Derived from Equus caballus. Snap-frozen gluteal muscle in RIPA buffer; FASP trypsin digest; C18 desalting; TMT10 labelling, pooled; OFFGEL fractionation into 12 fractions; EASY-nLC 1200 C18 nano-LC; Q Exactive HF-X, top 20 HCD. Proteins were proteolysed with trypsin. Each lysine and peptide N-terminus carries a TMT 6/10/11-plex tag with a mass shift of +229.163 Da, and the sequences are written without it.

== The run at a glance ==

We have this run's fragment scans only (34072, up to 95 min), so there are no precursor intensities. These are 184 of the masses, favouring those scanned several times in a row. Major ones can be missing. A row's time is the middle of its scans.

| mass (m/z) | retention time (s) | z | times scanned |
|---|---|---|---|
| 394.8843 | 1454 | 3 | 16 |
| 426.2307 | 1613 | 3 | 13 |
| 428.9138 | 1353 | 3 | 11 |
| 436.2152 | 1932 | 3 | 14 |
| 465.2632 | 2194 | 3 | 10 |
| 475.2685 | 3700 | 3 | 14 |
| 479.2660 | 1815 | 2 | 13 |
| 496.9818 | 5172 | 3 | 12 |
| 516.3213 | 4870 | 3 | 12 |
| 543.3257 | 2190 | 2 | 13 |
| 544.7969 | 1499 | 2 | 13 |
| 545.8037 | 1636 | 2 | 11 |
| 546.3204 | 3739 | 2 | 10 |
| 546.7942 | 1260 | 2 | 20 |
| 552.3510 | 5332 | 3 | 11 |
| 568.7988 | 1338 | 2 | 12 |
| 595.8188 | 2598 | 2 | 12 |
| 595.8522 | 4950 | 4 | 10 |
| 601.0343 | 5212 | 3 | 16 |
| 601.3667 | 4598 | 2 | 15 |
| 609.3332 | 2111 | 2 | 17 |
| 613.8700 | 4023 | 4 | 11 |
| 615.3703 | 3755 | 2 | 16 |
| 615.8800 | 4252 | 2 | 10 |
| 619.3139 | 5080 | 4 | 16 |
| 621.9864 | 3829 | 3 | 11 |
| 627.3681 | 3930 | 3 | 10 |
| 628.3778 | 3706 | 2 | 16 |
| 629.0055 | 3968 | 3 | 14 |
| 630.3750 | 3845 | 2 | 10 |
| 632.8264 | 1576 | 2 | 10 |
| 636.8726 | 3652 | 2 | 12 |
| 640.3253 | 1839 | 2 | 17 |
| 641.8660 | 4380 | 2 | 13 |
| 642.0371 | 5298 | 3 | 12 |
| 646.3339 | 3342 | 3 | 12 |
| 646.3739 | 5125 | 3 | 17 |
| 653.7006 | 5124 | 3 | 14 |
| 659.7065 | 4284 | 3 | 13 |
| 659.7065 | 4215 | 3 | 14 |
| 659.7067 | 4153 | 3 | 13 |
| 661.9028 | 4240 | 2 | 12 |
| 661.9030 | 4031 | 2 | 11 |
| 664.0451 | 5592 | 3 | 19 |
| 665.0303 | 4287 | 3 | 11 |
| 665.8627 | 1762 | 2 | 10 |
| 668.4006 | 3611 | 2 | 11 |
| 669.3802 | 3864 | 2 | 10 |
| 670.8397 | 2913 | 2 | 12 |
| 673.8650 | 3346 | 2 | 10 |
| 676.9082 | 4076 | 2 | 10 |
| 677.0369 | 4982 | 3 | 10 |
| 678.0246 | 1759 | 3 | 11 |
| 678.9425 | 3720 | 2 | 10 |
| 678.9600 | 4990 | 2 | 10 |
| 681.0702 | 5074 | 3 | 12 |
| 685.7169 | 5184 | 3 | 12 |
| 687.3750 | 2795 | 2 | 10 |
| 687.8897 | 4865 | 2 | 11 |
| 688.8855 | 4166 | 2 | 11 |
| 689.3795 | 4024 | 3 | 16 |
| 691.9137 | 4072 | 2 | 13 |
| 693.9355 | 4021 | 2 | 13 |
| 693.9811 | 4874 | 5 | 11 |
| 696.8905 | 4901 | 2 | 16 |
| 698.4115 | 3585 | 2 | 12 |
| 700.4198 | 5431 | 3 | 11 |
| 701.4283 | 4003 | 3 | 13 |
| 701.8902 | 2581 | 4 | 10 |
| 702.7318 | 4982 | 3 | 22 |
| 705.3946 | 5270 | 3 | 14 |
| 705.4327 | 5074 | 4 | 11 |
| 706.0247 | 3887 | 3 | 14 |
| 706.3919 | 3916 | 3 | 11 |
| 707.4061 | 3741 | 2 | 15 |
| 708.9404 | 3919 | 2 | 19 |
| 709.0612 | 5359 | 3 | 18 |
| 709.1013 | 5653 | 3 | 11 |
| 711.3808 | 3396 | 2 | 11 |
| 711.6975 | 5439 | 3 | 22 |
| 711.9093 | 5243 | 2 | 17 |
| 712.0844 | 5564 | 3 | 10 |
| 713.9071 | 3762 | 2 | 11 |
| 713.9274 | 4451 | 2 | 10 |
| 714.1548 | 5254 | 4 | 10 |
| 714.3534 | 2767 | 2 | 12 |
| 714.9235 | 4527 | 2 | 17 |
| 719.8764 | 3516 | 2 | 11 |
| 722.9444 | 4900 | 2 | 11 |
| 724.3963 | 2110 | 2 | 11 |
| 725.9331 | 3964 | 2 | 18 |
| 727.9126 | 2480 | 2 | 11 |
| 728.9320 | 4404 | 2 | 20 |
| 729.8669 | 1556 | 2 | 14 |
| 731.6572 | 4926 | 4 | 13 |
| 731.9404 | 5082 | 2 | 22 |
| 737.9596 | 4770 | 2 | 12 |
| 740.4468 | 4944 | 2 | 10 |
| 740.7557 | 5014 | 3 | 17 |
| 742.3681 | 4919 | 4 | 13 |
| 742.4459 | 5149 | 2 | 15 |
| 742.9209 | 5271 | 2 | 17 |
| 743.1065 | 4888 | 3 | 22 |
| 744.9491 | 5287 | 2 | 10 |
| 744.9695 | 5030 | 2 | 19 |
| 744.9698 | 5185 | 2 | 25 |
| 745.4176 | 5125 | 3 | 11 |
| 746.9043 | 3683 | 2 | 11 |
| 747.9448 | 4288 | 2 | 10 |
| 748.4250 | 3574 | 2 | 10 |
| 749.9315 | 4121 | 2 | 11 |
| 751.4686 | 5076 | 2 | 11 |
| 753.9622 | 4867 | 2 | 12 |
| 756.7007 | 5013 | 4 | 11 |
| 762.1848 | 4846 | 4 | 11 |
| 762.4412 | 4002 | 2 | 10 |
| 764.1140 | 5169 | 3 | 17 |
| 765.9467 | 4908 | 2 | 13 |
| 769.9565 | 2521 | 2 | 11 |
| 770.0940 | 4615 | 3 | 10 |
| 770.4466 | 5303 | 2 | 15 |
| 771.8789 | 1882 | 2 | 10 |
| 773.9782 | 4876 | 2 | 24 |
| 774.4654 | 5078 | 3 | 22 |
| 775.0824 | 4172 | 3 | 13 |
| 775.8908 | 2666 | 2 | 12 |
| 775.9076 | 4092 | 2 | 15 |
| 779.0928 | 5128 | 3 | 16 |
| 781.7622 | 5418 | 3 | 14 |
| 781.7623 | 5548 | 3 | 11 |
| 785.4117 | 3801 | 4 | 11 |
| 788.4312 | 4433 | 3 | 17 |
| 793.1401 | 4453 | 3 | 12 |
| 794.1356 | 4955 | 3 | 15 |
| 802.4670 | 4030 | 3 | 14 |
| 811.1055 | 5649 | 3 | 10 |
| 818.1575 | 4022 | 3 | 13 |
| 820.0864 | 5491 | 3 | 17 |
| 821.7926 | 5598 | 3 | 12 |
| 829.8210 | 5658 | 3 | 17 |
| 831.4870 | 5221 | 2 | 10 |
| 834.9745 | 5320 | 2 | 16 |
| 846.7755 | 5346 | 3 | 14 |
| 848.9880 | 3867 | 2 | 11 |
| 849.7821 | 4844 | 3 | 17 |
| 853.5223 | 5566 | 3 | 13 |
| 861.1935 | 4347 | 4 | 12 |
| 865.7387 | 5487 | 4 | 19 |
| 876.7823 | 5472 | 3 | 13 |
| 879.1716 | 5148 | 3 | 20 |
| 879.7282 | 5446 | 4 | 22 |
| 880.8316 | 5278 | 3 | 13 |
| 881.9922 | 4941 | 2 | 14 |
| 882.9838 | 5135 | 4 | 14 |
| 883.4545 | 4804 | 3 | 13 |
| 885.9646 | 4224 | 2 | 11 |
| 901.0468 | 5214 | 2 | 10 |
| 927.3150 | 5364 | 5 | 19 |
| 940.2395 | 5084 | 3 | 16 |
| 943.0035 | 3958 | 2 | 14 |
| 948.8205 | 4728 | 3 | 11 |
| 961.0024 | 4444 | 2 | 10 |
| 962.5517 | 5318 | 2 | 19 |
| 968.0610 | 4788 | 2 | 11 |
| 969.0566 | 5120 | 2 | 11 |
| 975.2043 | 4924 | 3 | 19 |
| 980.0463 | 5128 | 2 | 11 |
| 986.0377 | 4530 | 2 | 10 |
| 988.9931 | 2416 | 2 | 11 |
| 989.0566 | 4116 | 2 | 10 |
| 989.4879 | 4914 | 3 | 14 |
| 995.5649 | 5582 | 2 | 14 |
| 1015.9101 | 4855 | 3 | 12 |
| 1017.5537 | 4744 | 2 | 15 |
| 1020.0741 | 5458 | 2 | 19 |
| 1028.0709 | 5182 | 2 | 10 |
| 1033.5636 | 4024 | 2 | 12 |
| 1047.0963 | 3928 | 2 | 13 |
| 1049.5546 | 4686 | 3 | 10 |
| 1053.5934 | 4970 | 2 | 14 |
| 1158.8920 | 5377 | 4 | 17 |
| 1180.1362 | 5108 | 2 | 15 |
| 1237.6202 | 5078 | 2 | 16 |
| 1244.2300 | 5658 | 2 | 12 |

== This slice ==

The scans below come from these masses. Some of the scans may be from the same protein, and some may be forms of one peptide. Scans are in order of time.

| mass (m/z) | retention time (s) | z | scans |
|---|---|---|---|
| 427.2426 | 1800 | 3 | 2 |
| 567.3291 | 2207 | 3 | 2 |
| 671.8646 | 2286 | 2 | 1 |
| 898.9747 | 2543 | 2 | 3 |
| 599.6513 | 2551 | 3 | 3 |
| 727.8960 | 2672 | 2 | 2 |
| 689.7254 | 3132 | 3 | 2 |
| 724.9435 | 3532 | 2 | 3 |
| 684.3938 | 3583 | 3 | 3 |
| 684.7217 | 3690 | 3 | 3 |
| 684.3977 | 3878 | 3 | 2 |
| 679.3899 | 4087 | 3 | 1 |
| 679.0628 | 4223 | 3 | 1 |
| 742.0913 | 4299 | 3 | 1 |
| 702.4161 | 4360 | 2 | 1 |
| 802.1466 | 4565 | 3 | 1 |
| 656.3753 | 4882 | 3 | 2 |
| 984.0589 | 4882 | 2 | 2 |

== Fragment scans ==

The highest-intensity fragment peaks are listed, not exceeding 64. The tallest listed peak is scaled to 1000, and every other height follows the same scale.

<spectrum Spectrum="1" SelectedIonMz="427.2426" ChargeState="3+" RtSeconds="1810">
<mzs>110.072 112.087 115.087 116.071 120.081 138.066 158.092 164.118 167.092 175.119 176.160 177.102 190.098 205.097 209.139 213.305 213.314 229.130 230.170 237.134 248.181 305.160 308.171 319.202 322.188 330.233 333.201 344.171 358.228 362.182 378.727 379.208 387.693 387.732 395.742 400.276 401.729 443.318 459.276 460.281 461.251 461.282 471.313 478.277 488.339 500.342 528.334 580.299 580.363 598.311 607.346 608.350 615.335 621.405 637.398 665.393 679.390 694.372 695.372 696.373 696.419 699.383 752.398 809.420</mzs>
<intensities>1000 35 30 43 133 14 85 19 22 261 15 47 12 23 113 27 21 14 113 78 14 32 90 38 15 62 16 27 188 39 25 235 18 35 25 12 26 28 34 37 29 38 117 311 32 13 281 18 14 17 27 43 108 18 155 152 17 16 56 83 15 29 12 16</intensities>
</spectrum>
Labelled peaks:
mz,ion
175.12,y1 +R
322.19,y2 +F
379.21,y3 +G
478.28,y4 +V
615.34,y5 +H
308.17,y5++
752.40,y6 +H
809.42,y7 +G
358.23,b1 +Q
471.31,b2 +L
528.33,b3 +G
665.39,b4 +H
333.20,b4++
401.73,b5++ +H
158.09,y1-NH3
305.16,y2-NH3
362.18,y3-NH3
461.25,y4-NH3
598.31,y5-NH3
330.23,a1
443.32,a2
500.34,a3
637.40,a4
177.10,int. GF-CO
205.10,int. GF
209.14,int. HV-CO
237.13,int. HV
110.07,imm(H)
112.09,imm(R-NH3)
120.08,imm(F)
230.17,intact tag
Sequence: QLGHHVGFR
Conf.: 99%
Next best: none close

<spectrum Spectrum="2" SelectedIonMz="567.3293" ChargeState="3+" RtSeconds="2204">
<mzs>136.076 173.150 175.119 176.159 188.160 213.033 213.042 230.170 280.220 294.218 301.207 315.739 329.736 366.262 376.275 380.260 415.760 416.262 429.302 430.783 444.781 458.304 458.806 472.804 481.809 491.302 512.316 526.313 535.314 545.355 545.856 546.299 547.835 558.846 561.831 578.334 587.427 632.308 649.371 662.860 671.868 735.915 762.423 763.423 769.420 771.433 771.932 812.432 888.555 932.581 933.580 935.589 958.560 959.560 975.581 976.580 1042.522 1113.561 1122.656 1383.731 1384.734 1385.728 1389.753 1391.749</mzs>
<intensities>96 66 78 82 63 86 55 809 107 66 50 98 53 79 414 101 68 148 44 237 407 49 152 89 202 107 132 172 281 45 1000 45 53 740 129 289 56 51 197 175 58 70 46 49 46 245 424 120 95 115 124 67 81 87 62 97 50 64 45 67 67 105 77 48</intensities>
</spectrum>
Labelled peaks:
mz,ion
376.28,y1 +K
491.30,y2 +D
578.33,y3 +S
649.37,y4 +A
812.43,y5 +Y
1042.52,y7 +TE
1113.56,y8 +A
587.43,b1 +K
294.22,b1++
329.74,b2++ +A
380.26,b3++ +T
888.56,b4 +E
444.78,b4++
526.31,b5++ +Y
1122.66,b6 +A
561.83,b6++
662.86,b8++ +SD
136.08,imm(Y)
230.17,intact tag
Sequence: KATEYASDK
Conf.: 99%
Next best: none close

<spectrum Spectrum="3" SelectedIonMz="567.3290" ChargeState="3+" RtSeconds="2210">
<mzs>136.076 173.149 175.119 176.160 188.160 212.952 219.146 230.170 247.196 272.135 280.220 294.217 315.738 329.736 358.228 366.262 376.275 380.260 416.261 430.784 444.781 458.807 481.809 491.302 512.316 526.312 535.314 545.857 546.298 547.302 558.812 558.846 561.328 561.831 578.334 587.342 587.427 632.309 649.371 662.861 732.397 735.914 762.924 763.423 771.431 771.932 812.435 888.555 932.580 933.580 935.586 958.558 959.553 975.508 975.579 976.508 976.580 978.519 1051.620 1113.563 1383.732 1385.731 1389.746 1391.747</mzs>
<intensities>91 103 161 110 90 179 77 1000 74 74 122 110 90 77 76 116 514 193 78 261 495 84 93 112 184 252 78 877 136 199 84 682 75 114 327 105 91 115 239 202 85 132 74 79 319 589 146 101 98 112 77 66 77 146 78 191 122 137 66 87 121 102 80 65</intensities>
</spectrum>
Same precursor as scan 2 and at about the same time. Shared peaks include scan 2's b6++, b8++, y1, y2, y3, y4, y5 and y8.
Labelled peaks:
mz,ion
376.28,y1 +K
491.30,y2 +D
578.33,y3 +S
649.37,y4 +A
812.44,y5 +Y
1113.56,y8 +ATE
587.43,b1 +K
294.22,b1++
329.74,b2++ +A
380.26,b3++ +T
888.56,b4 +E
444.78,b4++
1051.62,b5 +Y
526.31,b5++
561.83,b6++ +A
662.86,b8++ +SD
561.33,precursor-H2O+++
136.08,imm(Y)
230.17,intact tag
Sequence: KATEYASDK
Conf.: 99%
Next best: none close

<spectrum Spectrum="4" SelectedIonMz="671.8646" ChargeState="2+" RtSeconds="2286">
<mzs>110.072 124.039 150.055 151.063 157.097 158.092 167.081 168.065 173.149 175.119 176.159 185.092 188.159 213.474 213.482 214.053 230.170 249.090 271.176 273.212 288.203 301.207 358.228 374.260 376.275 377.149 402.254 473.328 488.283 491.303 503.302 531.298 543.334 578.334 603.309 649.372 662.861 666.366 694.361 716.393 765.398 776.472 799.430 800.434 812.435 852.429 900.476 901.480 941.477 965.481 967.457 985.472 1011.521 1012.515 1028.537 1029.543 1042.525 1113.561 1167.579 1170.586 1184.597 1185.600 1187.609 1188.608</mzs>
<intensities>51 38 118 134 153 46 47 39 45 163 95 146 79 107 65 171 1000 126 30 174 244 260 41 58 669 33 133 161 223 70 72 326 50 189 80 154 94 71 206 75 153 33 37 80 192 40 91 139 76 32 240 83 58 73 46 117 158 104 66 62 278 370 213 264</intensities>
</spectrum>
Against scan 3, this peptide measures about 357.25 Da lighter. The peaks in common include scan 3's y1, y2, y3, y4 and y5. Moved by the same mass: that scan's b4 to 531.30 (b3 here), b5 to 694.36 (b4 here).
Labelled peaks:
mz,ion
376.28,y1 +K
491.30,y2 +D
578.33,y3 +S
649.37,y4 +A
812.44,y5 +Y
941.48,y6 +E
1042.53,y7 +T
301.21,b1 +A
402.25,b2 +T
531.30,b3 +E
694.36,b4 +Y
765.40,b5 +A
852.43,b6 +S
967.46,b7 +D
273.21,a1
374.26,a2
503.30,a3
666.37,a4
662.86,precursor-H2O++
230.17,intact tag
Sequence: ATEYASDK
Conf.: 99%
Next best: none close

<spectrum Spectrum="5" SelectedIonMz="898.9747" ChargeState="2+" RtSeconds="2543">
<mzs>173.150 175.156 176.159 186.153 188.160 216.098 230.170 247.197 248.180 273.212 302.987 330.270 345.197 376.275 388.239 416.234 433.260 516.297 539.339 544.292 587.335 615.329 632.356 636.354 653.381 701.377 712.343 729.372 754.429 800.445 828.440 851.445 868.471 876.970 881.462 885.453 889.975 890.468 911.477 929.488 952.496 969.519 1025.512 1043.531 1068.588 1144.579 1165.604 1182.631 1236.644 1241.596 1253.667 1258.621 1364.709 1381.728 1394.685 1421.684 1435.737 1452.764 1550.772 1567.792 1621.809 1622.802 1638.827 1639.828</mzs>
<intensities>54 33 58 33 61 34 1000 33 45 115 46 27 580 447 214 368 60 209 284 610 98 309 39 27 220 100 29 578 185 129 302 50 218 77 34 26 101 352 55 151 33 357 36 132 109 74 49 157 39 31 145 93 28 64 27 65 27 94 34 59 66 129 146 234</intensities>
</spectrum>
Labelled peaks:
mz,ion
376.28,y1 +K
539.34,y2 +Y
653.38,y3 +N
754.43,y4 +T
868.47,y5 +N
969.52,y6 +T
1068.59,y7 +V
1182.63,y8 +N
1253.67,y9 +A
1381.73,y10 +Q
1452.76,y11 +A
345.20,b1 +D
416.23,b2 +A
544.29,b3 +Q
615.33,b4 +A
729.37,b5 +N
828.44,b6 +V
929.49,b7 +T
1043.53,b8 +N
1144.58,b9 +T
1258.62,b10 +N
1421.68,b11 +Y
636.35,y3-NH3
851.45,y5-NH3
952.50,y6-NH3
1165.60,y8-NH3
1236.64,y9-NH3
1364.71,y10-NH3
1435.74,y11-NH3
712.34,b5-NH3
911.48,b7-H2O
1025.51,b8-H2O
1241.60,b10-NH3
388.24,a2
516.30,a3
587.34,a4
701.38,a5
800.45,a6
889.98,precursor-H2O++
890.47,precursor-NH3++
216.10,int. TN
230.17,intact tag
Sequence: DAQANVTNTNYK
Conf.: 99%
Next best: none close

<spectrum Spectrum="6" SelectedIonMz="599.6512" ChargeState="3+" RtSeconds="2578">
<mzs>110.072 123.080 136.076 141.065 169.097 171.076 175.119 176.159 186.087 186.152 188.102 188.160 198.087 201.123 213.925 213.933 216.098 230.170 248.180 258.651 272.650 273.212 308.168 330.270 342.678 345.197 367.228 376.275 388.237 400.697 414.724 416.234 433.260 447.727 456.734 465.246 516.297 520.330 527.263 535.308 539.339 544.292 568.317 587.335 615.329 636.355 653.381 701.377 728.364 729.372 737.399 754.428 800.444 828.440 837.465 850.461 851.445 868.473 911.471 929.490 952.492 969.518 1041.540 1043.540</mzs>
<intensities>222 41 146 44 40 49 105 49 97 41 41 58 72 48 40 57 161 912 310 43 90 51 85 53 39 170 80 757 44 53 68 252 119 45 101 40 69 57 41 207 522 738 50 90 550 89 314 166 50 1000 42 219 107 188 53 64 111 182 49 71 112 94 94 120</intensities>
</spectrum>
Same neutral mass as scan 5, in a different charge state. Shared peaks include scan 5's b7, b8, y1, y2, y3, y4, y5 and y6.
Labelled peaks:
mz,ion
376.28,y1 +K
539.34,y2 +Y
653.38,y3 +N
754.43,y4 +T
868.47,y5 +N
969.52,y6 +T
345.20,b1 +D
416.23,b2 +A
544.29,b3 +Q
615.33,b4 +A
729.37,b5 +N
828.44,b6 +V
929.49,b7 +T
1043.54,b8 +N
636.36,y3-NH3
737.40,y4-NH3
850.46,y5-H2O
851.45,y5-NH3
952.49,y6-NH3
527.26,b3-NH3
911.47,b7-H2O
388.24,a2
516.30,a3
587.34,a4
701.38,a5
800.44,a6
186.09,int. AN
188.10,int. TN-CO
198.09,int. TN-H2O
201.12,int. VT
216.10,int. TN
136.08,imm(Y)
230.17,intact tag
Sequence: DAQANVTNTNYK
Conf.: 99%
Next best: none close

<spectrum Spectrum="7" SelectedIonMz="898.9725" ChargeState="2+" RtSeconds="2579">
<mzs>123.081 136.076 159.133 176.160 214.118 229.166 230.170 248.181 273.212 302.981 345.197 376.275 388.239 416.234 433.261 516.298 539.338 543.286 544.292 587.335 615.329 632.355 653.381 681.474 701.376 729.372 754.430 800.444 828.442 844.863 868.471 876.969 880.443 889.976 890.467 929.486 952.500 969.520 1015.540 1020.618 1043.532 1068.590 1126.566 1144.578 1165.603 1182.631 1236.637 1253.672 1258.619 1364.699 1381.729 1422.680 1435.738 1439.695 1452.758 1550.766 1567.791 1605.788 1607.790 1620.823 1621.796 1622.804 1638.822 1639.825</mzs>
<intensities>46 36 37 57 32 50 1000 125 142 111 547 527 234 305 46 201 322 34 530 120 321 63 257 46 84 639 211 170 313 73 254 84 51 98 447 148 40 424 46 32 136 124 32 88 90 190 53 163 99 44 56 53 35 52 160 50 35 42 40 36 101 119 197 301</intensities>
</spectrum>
Same neutral mass as scan 6, at another charge and at about the same time. Shared peaks include that scan's b7, b8, y1, y2, y3, y4, y5 and y6.
Labelled peaks:
mz,ion
376.28,y1 +K
539.34,y2 +Y
653.38,y3 +N
754.43,y4 +T
868.47,y5 +N
969.52,y6 +T
1068.59,y7 +V
1182.63,y8 +N
1253.67,y9 +A
1381.73,y10 +Q
1452.76,y11 +A
345.20,b1 +D
416.23,b2 +A
544.29,b3 +Q
615.33,b4 +A
729.37,b5 +N
828.44,b6 +V
929.49,b7 +T
1043.53,b8 +N
1144.58,b9 +T
1258.62,b10 +N
952.50,y6-NH3
1165.60,y8-NH3
1236.64,y9-NH3
1364.70,y10-NH3
1435.74,y11-NH3
1126.57,b9-H2O
388.24,a2
516.30,a3
587.34,a4
701.38,a5
800.44,a6
1015.54,a8
889.98,precursor-H2O++
890.47,precursor-NH3++
214.12,int. NV
136.08,imm(Y)
230.17,intact tag
Sequence: DAQANVTNTNYK
Conf.: 99%
Next best: none close

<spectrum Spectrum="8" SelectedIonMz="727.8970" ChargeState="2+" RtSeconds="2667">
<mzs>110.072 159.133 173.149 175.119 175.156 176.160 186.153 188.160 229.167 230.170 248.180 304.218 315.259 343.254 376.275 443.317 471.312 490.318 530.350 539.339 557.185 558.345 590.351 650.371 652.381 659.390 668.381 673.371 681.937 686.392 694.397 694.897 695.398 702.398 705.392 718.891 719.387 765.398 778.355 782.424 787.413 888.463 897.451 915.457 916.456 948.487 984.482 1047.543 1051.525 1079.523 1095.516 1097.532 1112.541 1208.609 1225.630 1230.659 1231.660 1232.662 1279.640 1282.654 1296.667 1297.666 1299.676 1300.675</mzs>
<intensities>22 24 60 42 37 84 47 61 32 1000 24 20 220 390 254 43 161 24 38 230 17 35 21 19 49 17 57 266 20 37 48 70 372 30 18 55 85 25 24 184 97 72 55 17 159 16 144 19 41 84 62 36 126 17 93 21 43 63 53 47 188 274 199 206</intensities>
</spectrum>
Labelled peaks:
mz,ion
376.28,y1 +K
539.34,y2 +Y
668.38,y3 +E
782.42,y4 +N
897.45,y5 +D
984.48,y6 +S
1112.54,y7 +Q
343.25,b1 +L
471.31,b2 +Q
558.35,b3 +S
673.37,b4 +D
787.41,b5 +N
916.46,b6 +E
1079.52,b7 +Y
650.37,y3-H2O
765.40,y4-NH3
1095.52,y7-NH3
315.26,a1
443.32,a2
530.35,a3
888.46,a6
1051.53,a7
718.89,precursor-H2O++
719.39,precursor-NH3++
230.17,intact tag
Sequence: LQSDNEYK
Conf.: 99%
Next best: none close

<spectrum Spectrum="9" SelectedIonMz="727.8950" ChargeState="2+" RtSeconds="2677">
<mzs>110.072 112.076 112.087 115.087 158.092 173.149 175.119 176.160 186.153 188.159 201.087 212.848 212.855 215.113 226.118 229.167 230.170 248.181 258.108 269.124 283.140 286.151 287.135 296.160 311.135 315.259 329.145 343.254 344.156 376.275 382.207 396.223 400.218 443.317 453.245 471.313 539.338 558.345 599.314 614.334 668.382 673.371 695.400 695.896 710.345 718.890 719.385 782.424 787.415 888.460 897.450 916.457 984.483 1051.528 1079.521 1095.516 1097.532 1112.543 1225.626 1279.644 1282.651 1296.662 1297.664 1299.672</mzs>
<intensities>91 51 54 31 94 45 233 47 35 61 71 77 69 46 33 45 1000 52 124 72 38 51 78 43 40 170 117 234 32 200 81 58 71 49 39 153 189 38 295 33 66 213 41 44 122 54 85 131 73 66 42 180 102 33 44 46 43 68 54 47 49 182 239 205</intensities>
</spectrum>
The same precursor as scan 8 and at about the same time. Shared peaks include that scan's b7, y1, y2, y3, y4, y5, y6 and y7.
Labelled peaks:
mz,ion
376.28,y1 +K
539.34,y2 +Y
668.38,y3 +E
782.42,y4 +N
897.45,y5 +D
984.48,y6 +S
1112.54,y7 +Q
343.25,b1 +L
471.31,b2 +Q
558.35,b3 +S
673.37,b4 +D
787.42,b5 +N
916.46,b6 +E
1079.52,b7 +Y
1095.52,y7-NH3
315.26,a1
443.32,a2
888.46,a6
1051.53,a7
718.89,precursor-H2O++
719.39,precursor-NH3++
230.17,intact tag
Sequence: LQSDNEYK
Conf.: 99%
Next best: none close

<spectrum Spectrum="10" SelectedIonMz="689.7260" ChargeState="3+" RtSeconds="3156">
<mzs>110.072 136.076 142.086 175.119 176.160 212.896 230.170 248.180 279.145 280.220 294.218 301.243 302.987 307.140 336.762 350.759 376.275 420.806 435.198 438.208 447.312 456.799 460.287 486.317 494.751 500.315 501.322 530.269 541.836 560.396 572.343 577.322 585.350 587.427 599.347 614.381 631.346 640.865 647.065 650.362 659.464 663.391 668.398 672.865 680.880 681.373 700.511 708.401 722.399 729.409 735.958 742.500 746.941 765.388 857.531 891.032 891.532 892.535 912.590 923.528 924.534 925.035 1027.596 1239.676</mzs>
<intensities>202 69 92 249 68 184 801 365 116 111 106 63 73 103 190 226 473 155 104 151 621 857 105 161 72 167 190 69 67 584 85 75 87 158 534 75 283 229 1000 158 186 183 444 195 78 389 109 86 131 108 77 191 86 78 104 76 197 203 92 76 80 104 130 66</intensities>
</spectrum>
Labelled peaks:
mz,ion
376.28,y1 +K
447.31,y2 +A
560.40,y3 +L
659.46,y4 +V
587.43,b1 +K
294.22,b1++
700.51,b2 +L
350.76,b2++
912.59,b4 +PD
456.80,b4++
500.32,b5++ +S
631.35,b7++ +M[+15.9949]D
742.50,y5-CH4SO
857.53,y6-CH4SO
668.40,precursor-CH4SO+++
230.17,intact tag
Sequence: KLPDSM[+15.9949]DM[+15.9949]VLAK
Conf.: 99%
Next best: none close

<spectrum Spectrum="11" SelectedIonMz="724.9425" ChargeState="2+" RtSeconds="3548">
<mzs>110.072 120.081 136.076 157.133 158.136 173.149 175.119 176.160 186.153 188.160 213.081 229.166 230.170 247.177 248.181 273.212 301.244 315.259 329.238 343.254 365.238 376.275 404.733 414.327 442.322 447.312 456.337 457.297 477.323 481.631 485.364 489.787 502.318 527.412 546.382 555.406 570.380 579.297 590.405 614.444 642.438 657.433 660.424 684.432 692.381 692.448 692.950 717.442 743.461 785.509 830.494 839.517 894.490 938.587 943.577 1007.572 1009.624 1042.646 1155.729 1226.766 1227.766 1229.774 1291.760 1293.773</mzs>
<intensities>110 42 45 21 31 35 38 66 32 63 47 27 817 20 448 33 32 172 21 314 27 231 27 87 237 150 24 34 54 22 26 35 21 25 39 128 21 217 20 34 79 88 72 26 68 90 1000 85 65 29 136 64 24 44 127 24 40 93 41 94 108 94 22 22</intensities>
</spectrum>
Labelled peaks:
mz,ion
376.28,y1 +K
447.31,y2 +A
546.38,y3 +V
660.42,y4 +N
894.49,y6 +SM[+15.9949]
1007.57,y7 +L
343.25,b1 +L
442.32,b2 +V
555.41,b3 +L
642.44,b4 +S
743.46,y5-CH4SO
830.49,y6-CH4SO
943.58,y7-CH4SO
1042.65,y8-CH4SO
839.52,b6-CH4SO
938.59,b7-CH4SO
1009.62,b8-CH4SO
315.26,a1
414.33,a2
527.41,a3
614.44,a4
692.95,precursor-CH4SO++
230.17,intact tag
Sequence: LVLSM[+15.9949]NVAK
Conf.: 99%
Next best: none close

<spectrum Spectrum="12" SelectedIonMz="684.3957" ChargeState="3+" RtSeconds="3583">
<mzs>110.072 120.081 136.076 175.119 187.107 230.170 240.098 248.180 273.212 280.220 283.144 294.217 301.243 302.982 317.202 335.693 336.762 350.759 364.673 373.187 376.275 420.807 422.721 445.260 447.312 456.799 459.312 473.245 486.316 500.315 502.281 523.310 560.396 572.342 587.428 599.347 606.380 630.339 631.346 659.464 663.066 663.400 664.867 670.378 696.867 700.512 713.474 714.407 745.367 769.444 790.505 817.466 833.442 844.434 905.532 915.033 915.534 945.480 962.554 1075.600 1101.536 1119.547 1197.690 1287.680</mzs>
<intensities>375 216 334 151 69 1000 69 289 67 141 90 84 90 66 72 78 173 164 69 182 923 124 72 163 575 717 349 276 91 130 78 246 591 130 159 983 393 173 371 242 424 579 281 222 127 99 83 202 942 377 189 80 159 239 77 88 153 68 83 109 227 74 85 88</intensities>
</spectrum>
Relative to scan 10, this peptide measures about 15.99 Da lighter. The peaks in common include scan 10's b2++, b4++, b5++, b7++, y1, y2, y3 and y4.
Labelled peaks:
mz,ion
376.28,y1 +K
447.31,y2 +A
560.40,y3 +L
659.46,y4 +V
790.51,y5 +M
905.53,y6 +D
587.43,b1 +K
294.22,b1++
700.51,b2 +L
350.76,b2++
456.80,b4++ +PD
500.32,b5++ +S
631.35,b7++ +M[+15.9949]D
696.87,b8++ +M
1075.60,y8-CH4SO
1287.68,y10-CH4SO
1197.69,b7-CH4SO
663.07,precursor-CH4SO+++
230.17,intact tag
663.40,precursor-CH4SO+++ 13C
Sequence: KLPDSM[+15.9949]DMVLAK
Conf.: 99%
Next best: none close

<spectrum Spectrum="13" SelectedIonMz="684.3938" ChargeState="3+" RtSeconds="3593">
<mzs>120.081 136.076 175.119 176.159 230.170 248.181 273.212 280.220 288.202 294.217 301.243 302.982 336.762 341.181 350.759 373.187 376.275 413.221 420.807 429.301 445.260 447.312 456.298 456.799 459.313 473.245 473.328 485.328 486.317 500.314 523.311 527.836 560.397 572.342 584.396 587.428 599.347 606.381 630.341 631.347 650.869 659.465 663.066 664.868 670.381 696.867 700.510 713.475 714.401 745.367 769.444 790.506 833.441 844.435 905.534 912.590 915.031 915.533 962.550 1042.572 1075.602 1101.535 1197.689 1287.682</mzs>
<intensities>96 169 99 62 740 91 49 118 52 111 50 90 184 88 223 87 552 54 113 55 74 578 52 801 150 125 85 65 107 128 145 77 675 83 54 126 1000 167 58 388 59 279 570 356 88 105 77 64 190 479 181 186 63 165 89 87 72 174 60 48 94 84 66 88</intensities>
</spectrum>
The same precursor as scan 12 and at about the same time. Recurring here: scan 12's b7++, b8++, y1, y2, y3, y4, y5 and y6.
Labelled peaks:
mz,ion
376.28,y1 +K
447.31,y2 +A
560.40,y3 +L
659.47,y4 +V
790.51,y5 +M
905.53,y6 +D
587.43,b1 +K
294.22,b1++
700.51,b2 +L
350.76,b2++
912.59,b4 +PD
456.80,b4++
500.31,b5++ +S
631.35,b7++ +M[+15.9949]D
696.87,b8++ +M
429.30,y2-H2O
1075.60,y8-CH4SO
1287.68,y10-CH4SO
1197.69,b7-CH4SO
663.07,precursor-CH4SO+++
230.17,intact tag
Sequence: KLPDSM[+15.9949]DMVLAK
Conf.: 99%
Next best: none close

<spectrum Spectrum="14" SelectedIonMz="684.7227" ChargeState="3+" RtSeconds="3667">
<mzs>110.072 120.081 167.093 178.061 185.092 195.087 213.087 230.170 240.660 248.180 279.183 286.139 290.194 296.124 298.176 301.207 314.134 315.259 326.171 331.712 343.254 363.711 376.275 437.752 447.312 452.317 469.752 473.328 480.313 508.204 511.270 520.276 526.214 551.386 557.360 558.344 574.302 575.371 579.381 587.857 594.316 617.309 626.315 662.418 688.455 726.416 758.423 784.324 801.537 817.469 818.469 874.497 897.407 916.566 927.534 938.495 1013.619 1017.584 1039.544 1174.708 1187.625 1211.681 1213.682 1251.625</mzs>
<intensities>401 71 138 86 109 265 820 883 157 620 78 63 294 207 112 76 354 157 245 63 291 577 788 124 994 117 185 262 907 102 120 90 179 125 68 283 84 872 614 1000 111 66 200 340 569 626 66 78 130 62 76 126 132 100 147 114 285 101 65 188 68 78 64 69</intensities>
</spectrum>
Labelled peaks:
mz,ion
376.28,y1 +K
447.31,y2 +A
575.37,y3 +Q
688.46,y4 +L
801.54,y5 +I
916.57,y6 +D
1013.62,y7 +P
343.25,b1 +I
480.31,b2 +H
240.66,b2++
579.38,b3 +V
290.19,b3++
726.42,b4 +M[+15.9949]
363.71,b4++
938.50,b6 +PD
469.75,b6++
1039.54,b7 +T
520.28,b7++
1251.63,b9 +PD
626.32,b9++
557.36,y3-H2O
558.34,y3-NH3
1211.68,y9-H2O
662.42,b4-CH4SO
874.50,b6-CH4SO
511.27,b7-H2O++
1187.63,b9-CH4SO
617.31,b9-H2O++
315.26,a1
452.32,a2
551.39,a3
185.09,int. PD-CO
213.09,int. PD
296.12,int. PDT-H2O
314.13,int. PDT
326.17,int. PDI
526.21,int. PDTPD
110.07,imm(H)
230.17,intact tag
Sequence: IHVM[+15.9949]PDTPDILQAK
Conf.: 99%
Next best: none close

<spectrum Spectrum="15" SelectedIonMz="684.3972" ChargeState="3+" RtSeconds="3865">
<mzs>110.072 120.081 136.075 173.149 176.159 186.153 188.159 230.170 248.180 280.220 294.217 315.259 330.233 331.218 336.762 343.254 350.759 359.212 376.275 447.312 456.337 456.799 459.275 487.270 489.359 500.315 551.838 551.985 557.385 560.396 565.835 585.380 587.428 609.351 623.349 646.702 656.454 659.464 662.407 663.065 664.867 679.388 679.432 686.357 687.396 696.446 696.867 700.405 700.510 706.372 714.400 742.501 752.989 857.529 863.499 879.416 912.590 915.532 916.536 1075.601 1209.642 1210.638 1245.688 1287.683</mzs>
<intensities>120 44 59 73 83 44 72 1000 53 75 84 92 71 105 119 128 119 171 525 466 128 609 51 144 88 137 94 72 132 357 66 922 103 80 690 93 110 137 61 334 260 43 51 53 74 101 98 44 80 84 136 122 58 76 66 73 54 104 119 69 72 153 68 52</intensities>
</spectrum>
Same precursor as scan 12, but 5 min later. A modification may sit on another residue here, which would move the fragments between the two sites. Shared peaks include that scan's b2++, b4++, b5++, b8++, y1, y2, y3 and y4.
Labelled peaks:
mz,ion
376.28,y1 +K
447.31,y2 +A
560.40,y3 +L
659.46,y4 +V
330.23,y4++
587.43,b1 +K
294.22,b1++
700.51,b2 +L
350.76,b2++
912.59,b4 +PD
456.80,b4++
500.32,b5++ +S
565.84,b6++ +M
1245.69,b7 +D
623.35,b7++
696.87,b8++ +M[+15.9949]
742.50,y5-CH4SO
857.53,y6-CH4SO
1075.60,y8-CH4SO
1287.68,y10-CH4SO
663.07,precursor-CH4SO+++
230.17,intact tag
Sequence: KLPDSMDM[+15.9949]VLAK
Conf.: 99%
Next best: none close

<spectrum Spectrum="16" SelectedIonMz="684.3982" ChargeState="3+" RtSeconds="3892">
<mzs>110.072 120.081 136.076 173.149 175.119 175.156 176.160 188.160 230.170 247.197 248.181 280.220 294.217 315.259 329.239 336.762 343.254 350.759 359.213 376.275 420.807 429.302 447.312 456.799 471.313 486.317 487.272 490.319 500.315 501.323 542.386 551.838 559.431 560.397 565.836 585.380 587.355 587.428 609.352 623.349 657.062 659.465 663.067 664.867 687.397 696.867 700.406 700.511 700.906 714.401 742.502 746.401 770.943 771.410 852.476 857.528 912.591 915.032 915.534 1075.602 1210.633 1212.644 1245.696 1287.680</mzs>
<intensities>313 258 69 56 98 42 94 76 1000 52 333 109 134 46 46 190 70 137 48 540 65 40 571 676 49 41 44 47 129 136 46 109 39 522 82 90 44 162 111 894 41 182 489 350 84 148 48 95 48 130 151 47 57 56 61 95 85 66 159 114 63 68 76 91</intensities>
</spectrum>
The same precursor as scan 15 and at about the same time. The peaks in common include that scan's b6++, b7, b7++, b8++, y1, y2, y3 and y4.
Labelled peaks:
mz,ion
376.28,y1 +K
447.31,y2 +A
560.40,y3 +L
659.47,y4 +V
587.43,b1 +K
294.22,b1++
700.51,b2 +L
350.76,b2++
912.59,b4 +PD
456.80,b4++
500.32,b5++ +S
565.84,b6++ +M
1245.70,b7 +D
623.35,b7++
696.87,b8++ +M[+15.9949]
746.40,b9++ +V
429.30,y2-H2O
542.39,y3-H2O
742.50,y5-CH4SO
857.53,y6-CH4SO
1075.60,y8-CH4SO
1287.68,y10-CH4SO
559.43,a1
663.07,precursor-CH4SO+++
230.17,intact tag
Sequence: KLPDSMDM[+15.9949]VLAK
Conf.: 99%
Next best: none close

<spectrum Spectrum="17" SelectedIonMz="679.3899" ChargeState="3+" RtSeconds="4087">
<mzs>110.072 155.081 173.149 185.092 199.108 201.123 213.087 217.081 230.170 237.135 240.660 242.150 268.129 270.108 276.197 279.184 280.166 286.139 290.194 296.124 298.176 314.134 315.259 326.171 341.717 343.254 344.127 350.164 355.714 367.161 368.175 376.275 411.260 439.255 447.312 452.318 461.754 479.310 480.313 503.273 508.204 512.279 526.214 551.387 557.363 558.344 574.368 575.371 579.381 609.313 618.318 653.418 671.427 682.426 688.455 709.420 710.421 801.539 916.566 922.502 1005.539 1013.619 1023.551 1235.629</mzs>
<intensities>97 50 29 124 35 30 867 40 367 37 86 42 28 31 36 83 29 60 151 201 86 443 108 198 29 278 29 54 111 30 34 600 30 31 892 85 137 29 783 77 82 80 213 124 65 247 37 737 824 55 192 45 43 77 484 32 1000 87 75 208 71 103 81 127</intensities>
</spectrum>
Against scan 14, this peptide measures about 16.00 Da lighter. The peaks in common include scan 14's b3++, y1, y2, y3, y4, y5, y6 and y7. Moved by the same mass, divided by the ion's charge: scan 14's b4 to 710.42, b4++ to 355.71, b6 to 922.50, b6++ to 461.75, b7 to 1023.55.
Labelled peaks:
mz,ion
376.28,y1 +K
447.31,y2 +A
575.37,y3 +Q
688.46,y4 +L
801.54,y5 +I
916.57,y6 +D
1013.62,y7 +P
343.25,b1 +I
480.31,b2 +H
240.66,b2++
579.38,b3 +V
290.19,b3++
710.42,b4 +M
355.71,b4++
922.50,b6 +PD
461.75,b6++
1023.55,b7 +T
512.28,b7++
1235.63,b9 +PD
618.32,b9++
557.36,y3-H2O
558.34,y3-NH3
671.43,y4-NH3
1005.54,b7-H2O
503.27,b7-H2O++
609.31,b9-H2O++
315.26,a1
452.32,a2
551.39,a3
682.43,a4
185.09,int. PD-CO
199.11,int. TP
213.09,int. PD
217.08,int. DT
237.14,int. HV
242.15,int. LQ
296.12,int. PDT-H2O
314.13,int. PDT
326.17,int. PDI
344.13,int. MPD
368.18,int. HVM
439.26,int. PDIL
526.21,int. PDTPD
110.07,imm(H)
230.17,intact tag
Sequence: IHVMPDTPDILQAK
Conf.: 99%
Next best: none close

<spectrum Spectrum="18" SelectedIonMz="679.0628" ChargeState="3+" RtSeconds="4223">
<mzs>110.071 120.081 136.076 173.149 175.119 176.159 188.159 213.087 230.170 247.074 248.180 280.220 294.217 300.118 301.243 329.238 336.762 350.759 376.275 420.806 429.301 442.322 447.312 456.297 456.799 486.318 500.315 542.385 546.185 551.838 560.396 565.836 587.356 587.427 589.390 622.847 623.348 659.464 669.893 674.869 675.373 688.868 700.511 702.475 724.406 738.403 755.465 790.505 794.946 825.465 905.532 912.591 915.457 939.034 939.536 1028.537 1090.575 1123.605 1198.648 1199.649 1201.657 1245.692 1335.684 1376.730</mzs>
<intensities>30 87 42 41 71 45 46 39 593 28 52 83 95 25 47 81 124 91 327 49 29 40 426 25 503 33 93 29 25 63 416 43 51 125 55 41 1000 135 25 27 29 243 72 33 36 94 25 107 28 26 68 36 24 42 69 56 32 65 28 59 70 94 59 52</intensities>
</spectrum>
Relative to scan 13, this peptide measures about 15.99 Da lighter. Recurring here: scan 13's b4++, b5++, y1, y2, y3, y4, y5 and y6. Shifted by that mass, divided by the ion's charge: scan 13's b7++ to 623.35, b8++ to 688.87.
Labelled peaks:
mz,ion
376.28,y1 +K
447.31,y2 +A
560.40,y3 +L
659.46,y4 +V
790.51,y5 +M
905.53,y6 +D
1123.61,y8 +SM
1335.68,y10 +PD
587.43,b1 +K
294.22,b1++
700.51,b2 +L
350.76,b2++
912.59,b4 +PD
456.80,b4++
500.32,b5++ +S
565.84,b6++ +M
1245.69,b7 +D
623.35,b7++
1376.73,b8 +M
688.87,b8++
738.40,b9++ +V
794.95,b10++ +L
429.30,y2-H2O
542.39,y3-H2O
213.09,int. PD
247.07,int. MD
300.12,int. PDS
546.19,int. PDSMD
230.17,intact tag
Sequence: KLPDSMDMVLAK
Conf.: 99%
Next best: none close

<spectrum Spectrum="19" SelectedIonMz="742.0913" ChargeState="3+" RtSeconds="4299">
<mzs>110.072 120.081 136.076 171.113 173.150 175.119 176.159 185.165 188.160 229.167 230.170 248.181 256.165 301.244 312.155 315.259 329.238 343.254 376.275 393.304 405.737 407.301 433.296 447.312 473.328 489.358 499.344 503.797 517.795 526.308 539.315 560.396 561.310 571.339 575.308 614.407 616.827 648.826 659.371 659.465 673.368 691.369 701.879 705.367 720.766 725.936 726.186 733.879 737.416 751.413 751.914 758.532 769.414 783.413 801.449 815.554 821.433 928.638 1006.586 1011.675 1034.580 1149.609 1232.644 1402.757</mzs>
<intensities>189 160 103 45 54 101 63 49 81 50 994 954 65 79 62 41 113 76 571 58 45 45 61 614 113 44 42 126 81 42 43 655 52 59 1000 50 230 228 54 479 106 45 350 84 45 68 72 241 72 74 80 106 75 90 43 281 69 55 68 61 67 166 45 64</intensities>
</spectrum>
Labelled peaks:
mz,ion
376.28,y1 +K
447.31,y2 +A
560.40,y3 +L
659.47,y4 +V
758.53,y5 +V
815.55,y6 +G
928.64,y7 +L
1034.58,b7
517.80,b7++
1149.61,b8 +D
575.31,b8++
648.83,b9++ +M[+15.9949]
705.37,b10++ +L
733.88,b11++ +G
783.41,b12++ +V
1011.68,y8-CH4SO
821.43,b5-NH3
1232.64,b9-CH4SO
1402.76,b11-CH4SO
1006.59,a7
720.77,precursor-CH4SO+++
171.11,int. LG
256.17,int. GVV
312.16,int. PVD
136.08,imm(Y)
230.17,intact tag
Sequence: TRYTSPVDM[+15.9949]LGVVLAK
Conf.: 99%
Next best: none close

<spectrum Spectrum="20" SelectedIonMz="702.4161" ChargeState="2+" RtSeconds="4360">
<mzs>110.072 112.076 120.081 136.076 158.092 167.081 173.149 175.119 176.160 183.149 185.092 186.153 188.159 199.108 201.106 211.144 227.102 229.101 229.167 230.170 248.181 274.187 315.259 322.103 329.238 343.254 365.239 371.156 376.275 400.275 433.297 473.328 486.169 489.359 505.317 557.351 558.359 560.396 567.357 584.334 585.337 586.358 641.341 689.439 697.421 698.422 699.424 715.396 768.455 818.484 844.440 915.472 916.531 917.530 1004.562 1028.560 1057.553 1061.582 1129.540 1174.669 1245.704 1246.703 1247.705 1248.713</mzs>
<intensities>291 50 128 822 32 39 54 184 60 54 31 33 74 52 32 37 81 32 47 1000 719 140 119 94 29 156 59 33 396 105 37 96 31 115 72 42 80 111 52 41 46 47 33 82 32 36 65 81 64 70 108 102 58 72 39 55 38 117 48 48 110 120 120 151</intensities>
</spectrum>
Labelled peaks:
mz,ion
376.28,y1 +K
489.36,y2 +L
560.40,y3 +A
689.44,y4 +E
818.48,y5 +E
1004.56,y6 +W
1061.58,y7 +G
343.25,b1 +L
400.28,b2 +G
586.36,b3 +W
715.40,b4 +E
844.44,b5 +E
915.47,b6 +A
1028.56,b7 +L
315.26,a1
558.36,a3
230.17,intact tag
Sequence: LGWEEALK
Conf.: 99%
Next best: none close

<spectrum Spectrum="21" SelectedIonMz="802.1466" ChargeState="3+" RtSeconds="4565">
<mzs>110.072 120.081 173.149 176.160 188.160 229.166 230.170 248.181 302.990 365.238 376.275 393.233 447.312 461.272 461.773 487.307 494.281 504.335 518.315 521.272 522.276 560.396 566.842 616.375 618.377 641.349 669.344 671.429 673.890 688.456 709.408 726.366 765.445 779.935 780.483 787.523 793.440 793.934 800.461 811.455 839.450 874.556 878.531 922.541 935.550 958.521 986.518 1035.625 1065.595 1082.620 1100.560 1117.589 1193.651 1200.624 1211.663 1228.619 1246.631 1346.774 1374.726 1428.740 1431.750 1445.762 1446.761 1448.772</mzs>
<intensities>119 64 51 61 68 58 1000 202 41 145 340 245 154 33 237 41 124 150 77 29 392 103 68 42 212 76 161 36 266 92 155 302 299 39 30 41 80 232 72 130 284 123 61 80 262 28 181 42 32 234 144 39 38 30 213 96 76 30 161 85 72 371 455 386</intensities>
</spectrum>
Labelled peaks:
mz,ion
376.28,y1 +K
447.31,y2 +A
560.40,y3 +L
688.46,y4 +Q
787.52,y5 +V
874.56,y6 +S
922.54,b4
461.77,b4++
1035.63,b5 +L
518.32,b5++
566.84,b6++ +P
616.38,b7++ +V
1346.77,b8 +D
673.89,b8++
709.41,b9++ +A
671.43,y4-NH3
800.46,b11-H2O++
230.17,intact tag
Sequence: KGYDLPVDAISVQLAK
Conf.: 99%
Next best: none close
Probably co-isolated: YEFGIFNQK, charge 2, m/z 802.44; its peaks: y2 504.34, b2 522.28, y3 618.38, b3 669.34, b4 726.37, y4 765.45, b5 839.45, y5 878.53, y6 935.55, b6 986.52, y7 1082.62, b7 1100.56, y8 1211.66, b8 1228.62

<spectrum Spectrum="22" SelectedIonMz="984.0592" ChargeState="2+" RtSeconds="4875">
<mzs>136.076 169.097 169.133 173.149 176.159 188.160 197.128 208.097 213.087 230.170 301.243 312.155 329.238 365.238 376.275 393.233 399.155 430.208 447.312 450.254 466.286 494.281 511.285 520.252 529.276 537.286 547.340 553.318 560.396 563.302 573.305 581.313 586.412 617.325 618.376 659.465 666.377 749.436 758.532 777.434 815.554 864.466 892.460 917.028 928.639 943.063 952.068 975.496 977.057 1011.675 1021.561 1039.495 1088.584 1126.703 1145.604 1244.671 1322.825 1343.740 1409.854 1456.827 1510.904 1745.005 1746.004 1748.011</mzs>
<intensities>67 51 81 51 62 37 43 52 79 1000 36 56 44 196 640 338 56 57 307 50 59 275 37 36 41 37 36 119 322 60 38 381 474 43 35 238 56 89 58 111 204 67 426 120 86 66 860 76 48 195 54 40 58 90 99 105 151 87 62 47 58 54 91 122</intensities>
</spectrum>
Compared with scan 19, the neutral mass is about 257.15 Da lighter. Shared peaks include that scan's y1, y2, y3, y4, y5, y6 and y7. Moved by the same mass: that scan's b7 to 777.43 (b5 here), b8 to 892.46 (b6 here).
Labelled peaks:
mz,ion
376.28,y1 +K
447.31,y2 +A
560.40,y3 +L
659.47,y4 +V
758.53,y5 +V
815.55,y6 +G
928.64,y7 +L
393.23,b1 +Y
494.28,b2 +T
581.31,b3 +S
777.43,b5 +PV
892.46,b6 +D
1039.50,b7 +M[+15.9949]
1011.68,y8-CH4SO
1126.70,y9-CH4SO
1322.83,y11-CH4SO
1409.85,y12-CH4SO
1456.83,y12-NH3
1510.90,y13-CH4SO
563.30,b3-H2O
975.50,b7-CH4SO
1088.58,b8-CH4SO
1145.60,b9-CH4SO
1244.67,b10-CH4SO
1343.74,b11-CH4SO
365.24,a1
466.29,a2
553.32,a3
749.44,a5
864.47,a6
952.07,precursor-CH4SO++
169.13,int. PV-CO
197.13,int. PV
312.16,int. PVD
136.08,imm(Y)
230.17,intact tag
Sequence: YTSPVDM[+15.9949]LGVVLAK
Conf.: 99%
Next best: none close

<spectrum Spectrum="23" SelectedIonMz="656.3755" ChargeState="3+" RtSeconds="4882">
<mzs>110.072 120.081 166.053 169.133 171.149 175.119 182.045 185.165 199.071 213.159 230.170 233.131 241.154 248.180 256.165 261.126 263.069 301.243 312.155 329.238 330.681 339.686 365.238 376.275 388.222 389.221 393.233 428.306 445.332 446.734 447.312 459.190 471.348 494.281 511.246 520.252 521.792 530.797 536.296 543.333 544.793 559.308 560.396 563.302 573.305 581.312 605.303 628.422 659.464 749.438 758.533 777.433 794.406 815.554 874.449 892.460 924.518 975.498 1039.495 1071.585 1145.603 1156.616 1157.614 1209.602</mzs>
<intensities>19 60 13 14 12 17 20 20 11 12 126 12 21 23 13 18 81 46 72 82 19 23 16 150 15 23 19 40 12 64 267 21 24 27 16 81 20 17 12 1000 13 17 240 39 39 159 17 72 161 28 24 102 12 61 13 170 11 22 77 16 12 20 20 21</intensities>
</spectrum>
Same neutral mass as scan 22, at another charge and at about the same time. Recurring here: that scan's b6, b7, y1, y2, y3, y4, y5 and y6.
Labelled peaks:
mz,ion
376.28,y1 +K
447.31,y2 +A
560.40,y3 +L
659.46,y4 +V
758.53,y5 +V
815.55,y6 +G
393.23,b1 +Y
494.28,b2 +T
581.31,b3 +S
777.43,b5 +PV
892.46,b6 +D
1039.50,b7 +M[+15.9949]
1209.60,b9 +LG
563.30,b3-H2O
874.45,b6-H2O
975.50,b7-CH4SO
1145.60,b9-CH4SO
365.24,a1
749.44,a5
256.17,int. GVV
312.16,int. PVD
459.19,int. PVDM[+15.9949]
230.17,intact tag
Sequence: YTSPVDM[+15.9949]LGVVLAK
Conf.: 99%
Next best: none close

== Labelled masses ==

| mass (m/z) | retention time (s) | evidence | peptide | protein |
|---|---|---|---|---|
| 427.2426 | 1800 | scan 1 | QLGHHVGFR | NEB |
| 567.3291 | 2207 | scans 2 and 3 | KATEYASDK | NEB |
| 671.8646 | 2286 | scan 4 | ATEYASDK | NEB |
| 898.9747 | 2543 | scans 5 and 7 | DAQANVTNTNYK | NEB |
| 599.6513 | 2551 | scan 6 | DAQANVTNTNYK | NEB |
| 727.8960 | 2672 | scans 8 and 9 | LQSDNEYK | NEB |
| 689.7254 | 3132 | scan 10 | KLPDSM[+15.9949]DM[+15.9949]VLAK | NEB |
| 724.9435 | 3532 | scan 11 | LVLSM[+15.9949]NVAK | NEB |
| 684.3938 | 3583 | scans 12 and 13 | KLPDSM[+15.9949]DMVLAK | NEB |
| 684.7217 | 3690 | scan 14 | IHVM[+15.9949]PDTPDILQAK | NEB |
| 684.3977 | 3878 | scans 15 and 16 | KLPDSMDM[+15.9949]VLAK | NEB |
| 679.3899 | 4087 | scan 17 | IHVMPDTPDILQAK | NEB |
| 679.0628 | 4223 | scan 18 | KLPDSMDMVLAK | NEB |
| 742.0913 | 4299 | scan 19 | TRYTSPVDM[+15.9949]LGVVLAK | NEB |
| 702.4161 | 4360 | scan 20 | LGWEEALK | NEB |
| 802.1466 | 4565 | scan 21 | KGYDLPVDAISVQLAK | NEB |
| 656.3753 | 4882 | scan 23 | YTSPVDM[+15.9949]LGVVLAK | NEB |
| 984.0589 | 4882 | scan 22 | YTSPVDM[+15.9949]LGVVLAK | NEB |

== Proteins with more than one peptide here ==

- Scans 1, 2, 3, 4, 5, 6, 7, 8, 9, 10, 11, 12, 13, 14, 15, 16, 17, 18, 19, 20, 21, 22 and 23: 12 peptides of Nebulin (NEB, F6U1P4). These scans cover residues 2123-2134, 2158-2165, 2190-2198, 2211-2222, 2244-2257, 2270-2293, 2311-2319, 2327-2335 and 2351-2366 of its 8067 residues.